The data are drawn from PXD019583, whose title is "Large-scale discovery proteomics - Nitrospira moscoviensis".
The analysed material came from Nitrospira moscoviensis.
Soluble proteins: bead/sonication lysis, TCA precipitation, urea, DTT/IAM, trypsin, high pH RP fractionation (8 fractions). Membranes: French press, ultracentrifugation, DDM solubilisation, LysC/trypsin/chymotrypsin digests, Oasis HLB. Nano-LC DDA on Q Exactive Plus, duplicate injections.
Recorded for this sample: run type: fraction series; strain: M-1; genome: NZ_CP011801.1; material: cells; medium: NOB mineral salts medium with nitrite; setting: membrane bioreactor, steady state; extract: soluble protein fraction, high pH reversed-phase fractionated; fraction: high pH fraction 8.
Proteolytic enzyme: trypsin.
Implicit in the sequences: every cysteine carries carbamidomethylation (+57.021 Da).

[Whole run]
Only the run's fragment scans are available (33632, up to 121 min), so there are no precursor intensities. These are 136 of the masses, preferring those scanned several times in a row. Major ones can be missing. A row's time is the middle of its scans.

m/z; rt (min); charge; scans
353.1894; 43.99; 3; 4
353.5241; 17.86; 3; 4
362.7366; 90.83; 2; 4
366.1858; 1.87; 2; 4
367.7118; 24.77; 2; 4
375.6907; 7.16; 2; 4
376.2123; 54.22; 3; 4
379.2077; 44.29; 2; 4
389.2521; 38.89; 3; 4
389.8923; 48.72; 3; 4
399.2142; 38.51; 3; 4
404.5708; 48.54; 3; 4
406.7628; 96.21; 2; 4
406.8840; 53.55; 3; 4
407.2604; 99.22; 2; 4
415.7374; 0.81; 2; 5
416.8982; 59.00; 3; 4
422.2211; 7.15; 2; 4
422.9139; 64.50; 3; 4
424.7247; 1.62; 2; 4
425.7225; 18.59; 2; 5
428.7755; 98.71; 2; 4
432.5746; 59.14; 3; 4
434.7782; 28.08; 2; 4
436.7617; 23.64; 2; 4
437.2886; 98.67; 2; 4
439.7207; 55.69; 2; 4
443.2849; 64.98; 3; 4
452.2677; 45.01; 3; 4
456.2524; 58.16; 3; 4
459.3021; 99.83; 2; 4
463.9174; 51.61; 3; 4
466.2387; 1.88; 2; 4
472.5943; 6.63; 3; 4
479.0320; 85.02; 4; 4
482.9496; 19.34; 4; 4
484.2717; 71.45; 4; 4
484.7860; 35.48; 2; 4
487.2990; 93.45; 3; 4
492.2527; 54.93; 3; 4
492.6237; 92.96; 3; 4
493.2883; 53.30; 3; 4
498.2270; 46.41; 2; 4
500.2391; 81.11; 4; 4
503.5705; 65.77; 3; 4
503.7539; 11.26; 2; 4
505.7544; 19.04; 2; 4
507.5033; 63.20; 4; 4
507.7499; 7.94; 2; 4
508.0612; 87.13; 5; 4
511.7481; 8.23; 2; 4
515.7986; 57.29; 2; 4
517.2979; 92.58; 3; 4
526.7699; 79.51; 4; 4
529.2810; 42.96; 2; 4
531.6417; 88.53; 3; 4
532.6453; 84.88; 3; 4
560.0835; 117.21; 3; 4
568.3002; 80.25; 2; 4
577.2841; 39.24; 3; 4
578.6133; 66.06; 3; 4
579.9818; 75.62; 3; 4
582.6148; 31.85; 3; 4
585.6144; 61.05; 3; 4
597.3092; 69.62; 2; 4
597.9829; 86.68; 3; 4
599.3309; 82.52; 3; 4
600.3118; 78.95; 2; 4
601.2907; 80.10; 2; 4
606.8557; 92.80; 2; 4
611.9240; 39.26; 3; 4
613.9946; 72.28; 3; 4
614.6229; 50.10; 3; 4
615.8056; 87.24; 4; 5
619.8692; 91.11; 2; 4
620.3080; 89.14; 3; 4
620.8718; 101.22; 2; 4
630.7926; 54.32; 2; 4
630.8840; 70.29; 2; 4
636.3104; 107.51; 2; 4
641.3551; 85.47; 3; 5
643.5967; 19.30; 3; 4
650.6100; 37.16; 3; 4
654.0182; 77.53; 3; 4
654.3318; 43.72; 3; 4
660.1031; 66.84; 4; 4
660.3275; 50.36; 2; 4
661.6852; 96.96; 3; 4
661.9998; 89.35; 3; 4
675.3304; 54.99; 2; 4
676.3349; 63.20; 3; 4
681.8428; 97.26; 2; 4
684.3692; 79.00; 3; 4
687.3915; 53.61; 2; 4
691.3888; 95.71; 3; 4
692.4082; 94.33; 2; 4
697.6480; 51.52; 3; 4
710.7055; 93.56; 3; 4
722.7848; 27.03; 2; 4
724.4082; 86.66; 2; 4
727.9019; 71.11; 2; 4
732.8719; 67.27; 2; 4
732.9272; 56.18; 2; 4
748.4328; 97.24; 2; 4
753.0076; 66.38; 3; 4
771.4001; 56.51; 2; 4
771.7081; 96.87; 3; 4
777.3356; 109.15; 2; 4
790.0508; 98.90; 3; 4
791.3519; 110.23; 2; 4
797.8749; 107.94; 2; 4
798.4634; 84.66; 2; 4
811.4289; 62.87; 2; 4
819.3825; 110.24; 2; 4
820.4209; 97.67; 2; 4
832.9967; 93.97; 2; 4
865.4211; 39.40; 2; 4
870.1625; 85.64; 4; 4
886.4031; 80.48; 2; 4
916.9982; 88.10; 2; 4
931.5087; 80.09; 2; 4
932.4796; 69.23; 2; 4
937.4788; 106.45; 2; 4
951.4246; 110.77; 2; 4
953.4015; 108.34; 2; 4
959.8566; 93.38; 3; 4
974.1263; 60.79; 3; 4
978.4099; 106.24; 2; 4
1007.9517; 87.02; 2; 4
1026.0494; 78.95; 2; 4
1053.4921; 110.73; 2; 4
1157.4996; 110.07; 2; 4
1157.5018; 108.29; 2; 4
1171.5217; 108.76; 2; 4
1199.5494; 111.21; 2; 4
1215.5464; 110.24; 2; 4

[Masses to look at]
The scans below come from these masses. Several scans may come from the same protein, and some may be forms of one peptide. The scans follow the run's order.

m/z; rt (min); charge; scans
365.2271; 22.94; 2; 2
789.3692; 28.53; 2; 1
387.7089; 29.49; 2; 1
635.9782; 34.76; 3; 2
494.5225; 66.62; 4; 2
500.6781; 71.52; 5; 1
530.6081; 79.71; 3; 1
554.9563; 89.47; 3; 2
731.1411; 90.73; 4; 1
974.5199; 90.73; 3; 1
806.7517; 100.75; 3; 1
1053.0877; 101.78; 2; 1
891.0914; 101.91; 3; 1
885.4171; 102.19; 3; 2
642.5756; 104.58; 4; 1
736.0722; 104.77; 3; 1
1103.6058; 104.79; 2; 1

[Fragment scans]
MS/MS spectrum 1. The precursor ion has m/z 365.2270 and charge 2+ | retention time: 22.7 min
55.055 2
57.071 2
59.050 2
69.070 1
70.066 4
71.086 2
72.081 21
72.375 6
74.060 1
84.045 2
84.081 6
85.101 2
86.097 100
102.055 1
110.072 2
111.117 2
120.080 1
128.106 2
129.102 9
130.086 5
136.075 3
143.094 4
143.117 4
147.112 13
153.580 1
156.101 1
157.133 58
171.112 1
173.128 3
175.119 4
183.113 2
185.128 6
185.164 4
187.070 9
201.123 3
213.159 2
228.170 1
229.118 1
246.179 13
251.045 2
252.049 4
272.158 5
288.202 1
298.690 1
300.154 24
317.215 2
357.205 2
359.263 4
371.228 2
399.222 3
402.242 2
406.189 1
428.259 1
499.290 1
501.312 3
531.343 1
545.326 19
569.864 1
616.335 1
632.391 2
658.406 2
First choice: ALGEIVK
Match confidence: 0.95
Not ruled out: none in contention
What each peak is:
72.08 Imm-V
84.05 Imm-E-H2O
84.08 Imm-K-NH3
86.10 Imm-L/I
102.06 Imm-E
129.10 y1-H2O
130.09 y1-NH3
143.12 int LG-CO
147.11 y1
157.13 a2
171.11 int LG
185.13 b2
185.16 int IV-CO
187.07 int GE
213.16 int IV
228.17 y2-H2O
246.18 y2
300.15 int LGE
359.26 y3
399.22 int GEIV
545.33 y5
658.41 y6

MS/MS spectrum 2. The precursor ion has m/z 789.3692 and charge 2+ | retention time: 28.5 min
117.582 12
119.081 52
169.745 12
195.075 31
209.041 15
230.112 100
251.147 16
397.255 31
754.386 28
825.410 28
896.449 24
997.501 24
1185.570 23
First choice: TQYGMTAAGGQDHLK
Match confidence: 0.99
Not ruled out: none in contention
What each peak is:
230.11 b2
251.15 int HL
397.26 y3
754.39 y7
825.41 y8
896.45 y9
997.50 y10
1185.57 y12

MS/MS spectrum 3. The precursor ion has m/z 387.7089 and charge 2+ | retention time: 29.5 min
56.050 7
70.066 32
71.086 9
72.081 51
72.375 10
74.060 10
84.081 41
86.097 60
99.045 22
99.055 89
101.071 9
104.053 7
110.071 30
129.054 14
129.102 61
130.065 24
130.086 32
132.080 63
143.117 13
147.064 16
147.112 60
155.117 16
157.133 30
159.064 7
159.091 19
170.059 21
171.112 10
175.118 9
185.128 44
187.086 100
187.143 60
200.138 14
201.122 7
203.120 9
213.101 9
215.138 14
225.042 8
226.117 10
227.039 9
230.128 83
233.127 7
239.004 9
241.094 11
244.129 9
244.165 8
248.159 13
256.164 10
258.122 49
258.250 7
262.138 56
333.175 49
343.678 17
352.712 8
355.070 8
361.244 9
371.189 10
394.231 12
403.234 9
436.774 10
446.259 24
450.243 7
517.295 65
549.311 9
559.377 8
First choice: AWALADK
Match confidence: 0.99
Not ruled out: none in contention
What each peak is:
84.08 Imm-K-NH3
86.10 Imm-L/I
129.10 y1-H2O
130.09 y1-NH3
147.11 y1
159.09 Imm-W
230.13 a2
244.13 y2-H2O
256.16 int ALA
258.12 b2
262.14 y2
333.18 y3
343.68 y6-NH3(2+)
371.19 int ALAD
446.26 y4
517.30 y5

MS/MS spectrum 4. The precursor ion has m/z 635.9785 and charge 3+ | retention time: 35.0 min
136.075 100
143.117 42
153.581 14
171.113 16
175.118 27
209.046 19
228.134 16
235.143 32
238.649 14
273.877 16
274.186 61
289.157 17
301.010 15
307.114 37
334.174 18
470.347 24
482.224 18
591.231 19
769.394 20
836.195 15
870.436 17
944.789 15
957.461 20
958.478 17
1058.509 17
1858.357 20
First choice: AVYVQASETSTGVSHDVR
Match confidence: 0.90
Not ruled out: none in contention
What each peak is:
136.08 Imm-Y
143.12 a2
171.11 b2
175.12 y1
228.13 int VQ
274.19 y2
334.17 b3
769.39 y7
870.44 y8
957.46 y9
1058.51 y10

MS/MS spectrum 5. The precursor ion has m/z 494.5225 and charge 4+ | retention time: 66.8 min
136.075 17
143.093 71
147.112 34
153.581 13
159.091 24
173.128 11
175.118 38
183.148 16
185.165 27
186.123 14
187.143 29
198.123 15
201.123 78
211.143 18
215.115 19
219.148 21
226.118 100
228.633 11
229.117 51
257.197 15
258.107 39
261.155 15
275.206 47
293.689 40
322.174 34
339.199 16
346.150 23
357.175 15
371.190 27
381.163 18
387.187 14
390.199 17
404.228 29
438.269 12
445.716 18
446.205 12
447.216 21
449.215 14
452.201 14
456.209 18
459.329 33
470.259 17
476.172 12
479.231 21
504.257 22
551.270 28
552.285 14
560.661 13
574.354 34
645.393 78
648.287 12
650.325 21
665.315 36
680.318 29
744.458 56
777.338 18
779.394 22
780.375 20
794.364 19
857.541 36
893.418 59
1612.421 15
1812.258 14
First choice: VEWGHAVNPQLVADALKK
Match confidence: 0.99
Not ruled out: none in contention
What each peak is:
147.11 y1
159.09 Imm-W
201.12 a2
229.12 b2
257.20 y2-H2O
258.11 int ADA
275.21 y2
339.20 int PQL
357.18 int VADA
371.19 int ADAL
381.16 int WGH
390.20 b7(2+)
438.27 int PQLV
447.22 b8(2+)
452.20 int WGHA
459.33 y4
551.27 b10-NH3(2+)
574.35 y5
645.39 y6
680.32 b6
744.46 y7
779.39 b7
857.54 y8
893.42 b8

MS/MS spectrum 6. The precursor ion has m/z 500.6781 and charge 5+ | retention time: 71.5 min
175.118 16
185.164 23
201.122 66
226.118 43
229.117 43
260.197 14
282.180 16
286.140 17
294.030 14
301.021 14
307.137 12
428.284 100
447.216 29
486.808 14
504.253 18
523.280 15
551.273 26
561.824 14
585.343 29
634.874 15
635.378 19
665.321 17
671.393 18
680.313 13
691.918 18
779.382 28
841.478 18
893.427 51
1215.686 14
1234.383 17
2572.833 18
Against scan 5, this peptide measures about 524.29 Da heavier. The peaks in common include that scan's b2, b6, b7, b8 and b8(2+).
First choice: VEWGHAVNPQLVADALKKDPAIK
Match confidence: 0.90
Not ruled out: none in contention
What each peak is:
201.12 a2
226.12 int PQ
229.12 b2
260.20 y2
282.18 int PAI
286.14 int VAD
428.28 y4
447.22 b8(2+)
585.34 y11(2+)
634.87 y12(2+)
635.38 y12(2+)+i
680.31 b6
779.38 b7
893.43 b8

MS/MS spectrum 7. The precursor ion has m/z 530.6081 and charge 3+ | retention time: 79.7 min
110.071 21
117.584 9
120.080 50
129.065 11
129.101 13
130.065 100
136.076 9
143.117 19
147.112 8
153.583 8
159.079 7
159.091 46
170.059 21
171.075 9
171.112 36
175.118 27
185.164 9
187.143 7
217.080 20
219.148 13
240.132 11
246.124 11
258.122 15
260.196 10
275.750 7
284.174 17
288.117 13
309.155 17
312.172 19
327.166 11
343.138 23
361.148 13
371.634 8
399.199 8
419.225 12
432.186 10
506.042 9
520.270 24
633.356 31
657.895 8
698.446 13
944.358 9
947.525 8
First choice: TDAWGLDVVITGSQK
Match confidence: 0.90
Not ruled out: none in contention
What each peak is:
129.10 y1-H2O
147.11 y1
159.09 Imm-W
217.08 b2
288.12 b3
419.23 y4
520.27 y5
633.36 y6

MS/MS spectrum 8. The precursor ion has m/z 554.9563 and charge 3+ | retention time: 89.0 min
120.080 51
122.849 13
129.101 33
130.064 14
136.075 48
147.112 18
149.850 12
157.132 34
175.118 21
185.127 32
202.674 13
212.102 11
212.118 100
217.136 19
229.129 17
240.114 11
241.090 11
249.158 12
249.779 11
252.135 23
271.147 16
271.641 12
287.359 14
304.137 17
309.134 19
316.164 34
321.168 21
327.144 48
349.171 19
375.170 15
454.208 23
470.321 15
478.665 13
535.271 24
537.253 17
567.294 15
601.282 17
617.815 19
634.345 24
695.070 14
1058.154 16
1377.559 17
First choice: ALMLPPGMAFVSVSDK
Match confidence: 0.90
Not ruled out: none in contention
What each peak is:
120.08 Imm-F
129.10 y1-H2O
147.11 y1
157.13 a2
185.13 b2
252.14 int PPG
316.16 b3
349.17 y3
454.21 int PPGMA
535.27 y5
601.28 int PPGMAF
617.82 y12(2+)
634.35 y6

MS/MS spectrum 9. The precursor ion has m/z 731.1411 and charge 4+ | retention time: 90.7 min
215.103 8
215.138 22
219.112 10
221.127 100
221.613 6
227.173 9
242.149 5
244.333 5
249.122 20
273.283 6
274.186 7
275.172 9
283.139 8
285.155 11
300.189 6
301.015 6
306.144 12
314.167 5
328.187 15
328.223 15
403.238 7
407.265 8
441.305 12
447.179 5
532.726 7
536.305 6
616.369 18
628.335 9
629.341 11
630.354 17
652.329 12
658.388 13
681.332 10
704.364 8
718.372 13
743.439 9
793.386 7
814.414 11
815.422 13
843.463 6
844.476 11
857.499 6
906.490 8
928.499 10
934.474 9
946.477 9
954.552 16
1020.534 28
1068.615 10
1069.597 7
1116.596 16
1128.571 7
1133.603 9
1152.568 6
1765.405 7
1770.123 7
First choice: TFGVQATEIKVEWGHAVNPQLVADALK
Match confidence: 0.60
Not ruled out: none in contention
What each peak is:
221.13 a2
249.12 b2
285.16 int GVQ
306.14 b3
616.37 y6
857.50 y8
954.55 y9
1068.62 y10

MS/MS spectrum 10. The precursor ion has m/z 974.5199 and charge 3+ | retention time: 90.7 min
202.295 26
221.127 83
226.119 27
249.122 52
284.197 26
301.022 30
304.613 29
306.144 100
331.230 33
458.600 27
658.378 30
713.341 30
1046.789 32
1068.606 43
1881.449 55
First choice: TFGVQATEIKVEWGHAVNPQLVADALK
Match confidence: 0.60
Not ruled out: none in contention
What each peak is:
221.13 a2
226.12 int PQ
249.12 b2
284.20 int LVA
306.14 b3
331.23 y3
1068.61 y10

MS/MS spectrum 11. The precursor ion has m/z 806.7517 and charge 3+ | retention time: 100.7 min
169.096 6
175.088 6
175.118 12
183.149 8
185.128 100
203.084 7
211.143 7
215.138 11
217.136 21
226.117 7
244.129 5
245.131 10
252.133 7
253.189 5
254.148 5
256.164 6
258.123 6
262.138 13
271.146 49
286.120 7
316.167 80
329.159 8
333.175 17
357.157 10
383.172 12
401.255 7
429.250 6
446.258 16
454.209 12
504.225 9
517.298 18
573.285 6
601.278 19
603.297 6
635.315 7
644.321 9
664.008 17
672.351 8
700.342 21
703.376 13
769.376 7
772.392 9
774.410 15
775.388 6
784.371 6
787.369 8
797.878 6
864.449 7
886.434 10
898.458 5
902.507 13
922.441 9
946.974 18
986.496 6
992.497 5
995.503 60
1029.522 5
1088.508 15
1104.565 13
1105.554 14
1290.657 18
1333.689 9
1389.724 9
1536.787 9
Relative to scan 8, the neutral mass is about 755.39 Da heavier. The peaks in common include that scan's b2 and b3. Shifted by that mass, divided by the ion's charge: scan 8's y1 to 902.51 (y8 here), y3 to 1104.57 (y10 here), y5 to 1290.66 (y12 here), y6 to 1389.72 (y13 here), y12(2+) to 995.50 (y19(2+) here).
First choice: ALMLPPGMAFVSVSDKAWALADK
Match confidence: 0.99
Not ruled out: none in contention
What each peak is:
175.09 int MA-CO
183.15 int LP-CO
185.13 b2
203.08 int MA
211.14 int LP
217.14 int LM-CO
244.13 y2-H2O
245.13 int LM
252.13 int PPG
256.16 int ALA
258.12 int AW
262.14 y2
286.12 int PGM
316.17 b3
329.16 int AWA
333.18 y3
357.16 int PGMA
383.17 int PPGM
401.26 a4
429.25 b4
446.26 y4
454.21 int PPGMA
504.23 int PGMAF
517.30 y5
601.28 int PPGMAF
703.38 y6
774.41 y7
864.45 b9-H2O
898.46 y17(2+)
902.51 y8
946.97 y18(2+)
986.50 y19-H2O(2+)
995.50 y19(2+)
1029.52 b10
1104.57 y10
1290.66 y12
1389.72 y13
1536.79 y14

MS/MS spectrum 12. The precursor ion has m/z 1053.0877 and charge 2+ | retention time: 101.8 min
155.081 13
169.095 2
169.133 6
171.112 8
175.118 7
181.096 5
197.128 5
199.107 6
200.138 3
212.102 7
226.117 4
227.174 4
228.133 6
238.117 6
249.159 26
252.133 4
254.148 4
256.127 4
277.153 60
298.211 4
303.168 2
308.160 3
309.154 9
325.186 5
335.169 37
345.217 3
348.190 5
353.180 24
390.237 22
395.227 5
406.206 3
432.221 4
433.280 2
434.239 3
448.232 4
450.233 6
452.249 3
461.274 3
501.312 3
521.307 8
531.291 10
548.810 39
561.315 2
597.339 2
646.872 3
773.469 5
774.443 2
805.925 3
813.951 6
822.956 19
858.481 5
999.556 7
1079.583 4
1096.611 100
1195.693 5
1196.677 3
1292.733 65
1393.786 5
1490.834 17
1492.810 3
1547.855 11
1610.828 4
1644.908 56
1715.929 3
First choice: YLLAPGPTPVPPEVLLAMAR
Match confidence: 0.99
Not ruled out: none in contention
What each peak is:
155.08 int PG
169.10 int AP
169.13 int PV-CO
171.11 int PT-CO
175.12 y1
181.10 int PT-H2O
197.13 int PV
199.11 int PT
226.12 int APG
227.17 int LL
238.12 int GPT-H2O
249.16 a2
252.13 int PGP
256.13 int GPT
277.15 b2
298.21 int LLA
353.18 int PGPT
390.24 b3
395.23 int PTPV
433.28 a4
448.23 y4
450.23 int PGPTP
461.27 b4
548.81 y10(2+)
561.32 y5
597.34 b6-H2O
646.87 y12(2+)
773.47 y7
813.95 y16-H2O(2+)
822.96 y16(2+)
858.48 y17(2+)
999.56 y9
1079.58 y10-NH3
1096.61 y10
1292.73 y12
1393.79 y13
1490.83 y14
1547.86 y15
1644.91 y16
1715.93 y17

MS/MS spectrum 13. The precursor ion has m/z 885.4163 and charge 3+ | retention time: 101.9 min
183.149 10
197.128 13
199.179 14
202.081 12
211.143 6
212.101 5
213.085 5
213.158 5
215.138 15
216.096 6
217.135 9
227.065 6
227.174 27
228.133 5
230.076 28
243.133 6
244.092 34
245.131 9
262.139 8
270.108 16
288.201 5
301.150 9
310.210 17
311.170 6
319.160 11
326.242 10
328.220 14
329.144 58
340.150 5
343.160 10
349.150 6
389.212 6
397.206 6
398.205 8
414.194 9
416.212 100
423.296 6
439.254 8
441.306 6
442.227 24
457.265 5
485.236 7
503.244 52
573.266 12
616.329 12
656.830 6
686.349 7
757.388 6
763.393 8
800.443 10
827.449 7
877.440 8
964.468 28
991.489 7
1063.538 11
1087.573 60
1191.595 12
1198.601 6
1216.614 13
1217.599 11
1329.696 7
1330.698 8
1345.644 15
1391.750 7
First choice: NDVLMLASSGTGGMEGAVSNFLSPGDK
Match confidence: 0.99
Not ruled out: none in contention
What each peak is:
202.08 a2
213.16 int VL
216.10 int GTG
217.14 int LM-CO
228.13 int GAV
230.08 b2
245.13 int LM
262.14 y2
270.11 int PGD
301.15 a3
319.16 y3
329.14 b3
349.15 int SNF
398.21 y4-H2O
416.21 y4
442.23 b4
485.24 y5-H2O
503.24 y5
573.27 b5
616.33 y6
686.35 b6
757.39 b7
763.39 y7
877.44 y8
964.47 y9
1063.54 y10
1191.60 y12

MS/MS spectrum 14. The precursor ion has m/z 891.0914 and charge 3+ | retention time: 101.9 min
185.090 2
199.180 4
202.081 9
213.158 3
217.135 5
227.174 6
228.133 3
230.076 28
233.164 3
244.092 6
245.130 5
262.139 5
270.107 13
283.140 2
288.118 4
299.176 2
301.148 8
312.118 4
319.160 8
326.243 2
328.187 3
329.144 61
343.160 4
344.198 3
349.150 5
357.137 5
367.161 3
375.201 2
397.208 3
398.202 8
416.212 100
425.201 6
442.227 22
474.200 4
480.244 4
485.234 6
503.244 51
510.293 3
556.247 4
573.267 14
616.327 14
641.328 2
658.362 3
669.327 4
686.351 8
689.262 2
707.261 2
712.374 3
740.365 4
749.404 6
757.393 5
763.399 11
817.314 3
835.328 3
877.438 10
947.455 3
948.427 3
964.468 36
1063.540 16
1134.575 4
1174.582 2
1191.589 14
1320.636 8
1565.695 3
First choice: NDVLMLASSGTGGM(ox)EGAVSNFLSPGDK as its M+1 isotope
Match confidence: 0.90
Not ruled out: none in contention
What each peak is:
185.09 int SP
202.08 a2
213.16 int VL
217.14 int LM-CO
228.13 int GAV
230.08 b2
245.13 int LM
262.14 y2
270.11 int PGD
301.15 a3
312.12 b3-NH3
319.16 y3
328.19 int DVL
329.14 b3
344.20 int VLM
349.15 int SNF
357.14 int SPGD
375.20 int NFL
398.20 y4-H2O
416.21 y4
425.20 b4-NH3
442.23 b4
485.23 y5-H2O
503.24 y5
573.27 b5
616.33 y6
669.33 b6-NH3
686.35 b6
740.37 b7-NH3
757.39 b7
763.40 y7
877.44 y8
948.43 y20-H2O(2+)
964.47 y9
1063.54 y10
1134.58 y11
1191.59 y12
1320.64 y13

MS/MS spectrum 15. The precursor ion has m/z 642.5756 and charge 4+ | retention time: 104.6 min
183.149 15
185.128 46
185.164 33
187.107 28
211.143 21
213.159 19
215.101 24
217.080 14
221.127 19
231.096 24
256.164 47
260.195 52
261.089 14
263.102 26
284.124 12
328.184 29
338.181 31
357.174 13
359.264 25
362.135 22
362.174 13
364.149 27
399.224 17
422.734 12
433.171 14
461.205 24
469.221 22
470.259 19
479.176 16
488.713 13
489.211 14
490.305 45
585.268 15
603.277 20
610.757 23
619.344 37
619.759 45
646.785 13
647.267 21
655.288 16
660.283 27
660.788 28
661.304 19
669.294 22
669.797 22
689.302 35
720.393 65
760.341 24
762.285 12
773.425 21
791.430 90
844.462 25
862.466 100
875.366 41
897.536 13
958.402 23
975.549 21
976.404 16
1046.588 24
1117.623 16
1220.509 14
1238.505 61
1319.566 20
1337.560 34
First choice: LSHMGYADTFDVIAALAATEMVLK
Match confidence: 0.99
Not ruled out: none in contention
What each peak is:
185.13 int IA
185.16 int VI-CO
187.11 int DV-CO
213.16 int VI
215.10 int DV
217.08 int DT
231.10 int TE
256.16 int IAA
260.20 y2
261.09 int EM
263.10 int FD
328.18 int DVI
338.18 b3
359.26 y3
362.14 int TEM
364.15 int DTF
399.22 int DVIA
422.73 y8-H2O(2+)
433.17 int ATEM
461.21 int TEMV
469.22 b4
479.18 int DTFD
488.71 b9(2+)
489.21 b9(2+)+i
490.31 y4
610.76 b11-H2O(2+)
619.34 y5
619.76 b11(2+)
660.28 b12-H2O(2+)
660.79 b12-H2O(2+)+i
661.30 a6
669.29 b12(2+)
669.80 b12(2+)+i
689.30 b6
720.39 y6
760.34 b7
773.43 y7-H2O
791.43 y7
844.46 y8-H2O
862.47 y8
875.37 b8
958.40 b9-H2O
975.55 y9
976.40 b9
1046.59 y10
1117.62 y11
1220.51 b11-H2O
1238.51 b11
1319.57 b12-H2O

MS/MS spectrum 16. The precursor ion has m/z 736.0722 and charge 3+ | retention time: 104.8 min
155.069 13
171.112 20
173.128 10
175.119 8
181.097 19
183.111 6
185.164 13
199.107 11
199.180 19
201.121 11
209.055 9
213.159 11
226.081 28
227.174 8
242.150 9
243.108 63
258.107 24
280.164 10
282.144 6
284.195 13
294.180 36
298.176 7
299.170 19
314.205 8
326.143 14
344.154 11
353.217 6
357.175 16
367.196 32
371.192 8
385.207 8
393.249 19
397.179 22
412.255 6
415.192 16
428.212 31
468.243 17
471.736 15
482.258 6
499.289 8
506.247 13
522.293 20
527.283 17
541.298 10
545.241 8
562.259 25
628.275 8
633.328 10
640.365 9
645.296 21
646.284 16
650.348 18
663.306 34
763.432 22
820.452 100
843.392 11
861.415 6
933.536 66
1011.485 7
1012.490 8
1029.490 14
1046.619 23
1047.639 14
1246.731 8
First choice: NQTAFTPTVSLIIGLQEVFK
Match confidence: 0.99
Not ruled out: none in contention
What each peak is:
171.11 int IG
173.13 int TV-CO
181.10 int TP-H2O
183.11 int TV-H2O
199.11 int TP
199.18 int LI-CO
201.12 int TV
226.08 b2-NH3
227.17 int LI
242.15 int LQ
243.11 b2
258.11 int QE
280.16 int PTV-H2O
284.20 int IIG
294.18 y2
298.18 int PTV
299.17 int GLQ
314.21 int SLI
326.14 b3-H2O
344.15 b3
357.18 int QEV
371.19 int LQE
385.21 int PTVS
393.25 y3
397.18 b4-H2O
412.26 int IGLQ
415.19 b4
428.21 int GLQE
522.29 y4
562.26 b5
645.30 b6-H2O
646.28 b6-NH3
650.35 y5
663.31 b6
763.43 y6
820.45 y7
843.39 b8-H2O
933.54 y8
1029.49 b10-H2O
1046.62 y9
1246.73 y11

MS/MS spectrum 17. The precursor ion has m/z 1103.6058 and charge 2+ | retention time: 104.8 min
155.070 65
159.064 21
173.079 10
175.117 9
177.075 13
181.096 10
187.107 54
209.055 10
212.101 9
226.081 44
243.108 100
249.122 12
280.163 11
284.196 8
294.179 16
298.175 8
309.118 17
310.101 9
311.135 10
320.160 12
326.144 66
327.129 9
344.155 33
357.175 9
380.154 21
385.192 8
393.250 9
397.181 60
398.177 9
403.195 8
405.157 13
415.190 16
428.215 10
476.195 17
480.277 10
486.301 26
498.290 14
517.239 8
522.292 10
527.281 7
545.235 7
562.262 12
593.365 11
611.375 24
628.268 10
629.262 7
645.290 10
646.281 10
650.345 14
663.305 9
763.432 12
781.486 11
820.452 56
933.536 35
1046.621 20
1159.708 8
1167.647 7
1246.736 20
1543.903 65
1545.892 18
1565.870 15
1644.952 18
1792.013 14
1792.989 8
The same neutral mass as scan 16, in a different charge state and at about the same time. Shared peaks include that scan's y3, y4, y5, y6, y7, y8, y9 and y11.
First choice: NQTAFTPTVSLIIGLQEVFK
Match confidence: 0.99
Not ruled out: none in contention
What each peak is:
187.11 int VS
226.08 b2-NH3
243.11 b2
249.12 int FT
280.16 int PTV-H2O
284.20 int IIG
294.18 y2
298.18 int PTV
320.16 int TAF
326.14 b3-H2O
327.13 b3-NH3
344.16 b3
357.18 int QEV
393.25 y3
397.18 b4-H2O
415.19 b4
428.22 int GLQE
498.29 int PTVSL
522.29 y4
545.24 b5-NH3
562.26 b5
611.38 int PTVSLI
645.29 b6-H2O
646.28 b6-NH3
650.35 y5
663.31 b6
763.43 y6
820.45 y7
933.54 y8
1046.62 y9
1159.71 y10
1246.74 y11
1543.90 y14
1644.95 y15
1792.01 y16

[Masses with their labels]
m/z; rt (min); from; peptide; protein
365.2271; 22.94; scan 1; ALGEIVK; sgaA
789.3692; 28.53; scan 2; TQYGMTAAGGQDHLK; sgaA
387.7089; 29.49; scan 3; AWALADK; sgaA
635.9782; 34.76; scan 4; AVYVQASETSTGVSHDVR; sgaA
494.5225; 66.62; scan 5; VEWGHAVNPQLVADALKK; sgaA
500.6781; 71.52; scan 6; VEWGHAVNPQLVADALKKDPAIK; sgaA
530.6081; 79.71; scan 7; TDAWGLDVVITGSQK; sgaA
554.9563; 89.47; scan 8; ALMLPPGMAFVSVSDK; sgaA
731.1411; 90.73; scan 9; TFGVQATEIKVEWGHAVNPQLVADALK (uncertain); sgaA, if the peptide is right
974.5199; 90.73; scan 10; TFGVQATEIKVEWGHAVNPQLVADALK (uncertain); sgaA, if the peptide is right
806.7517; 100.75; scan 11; ALMLPPGMAFVSVSDKAWALADK; sgaA
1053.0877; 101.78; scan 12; YLLAPGPTPVPPEVLLAMAR; sgaA
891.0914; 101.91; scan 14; NDVLMLASSGTGGM(ox)EGAVSNFLSPGDK as its M+1 isotope; sgaA
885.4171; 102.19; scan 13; NDVLMLASSGTGGMEGAVSNFLSPGDK; sgaA
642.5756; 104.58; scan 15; LSHMGYADTFDVIAALAATEMVLK; sgaA
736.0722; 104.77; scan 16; NQTAFTPTVSLIIGLQEVFK; sgaA
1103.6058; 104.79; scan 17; NQTAFTPTVSLIIGLQEVFK; sgaA

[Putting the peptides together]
- Scans 1, 2, 3, 4, 5, 6, 7, 8, 11, 12, 13, 14, 15, 16 and 17: 13 peptides of Serine-glyoxylate transaminase (sgaA, A0A0K2GGS4). These scans cover residues 5-24, 53-79, 108-155, 177-214, 234-253, 315-329 and 335-358 of its 380 residues. Scans 9 and 10 may belong here too.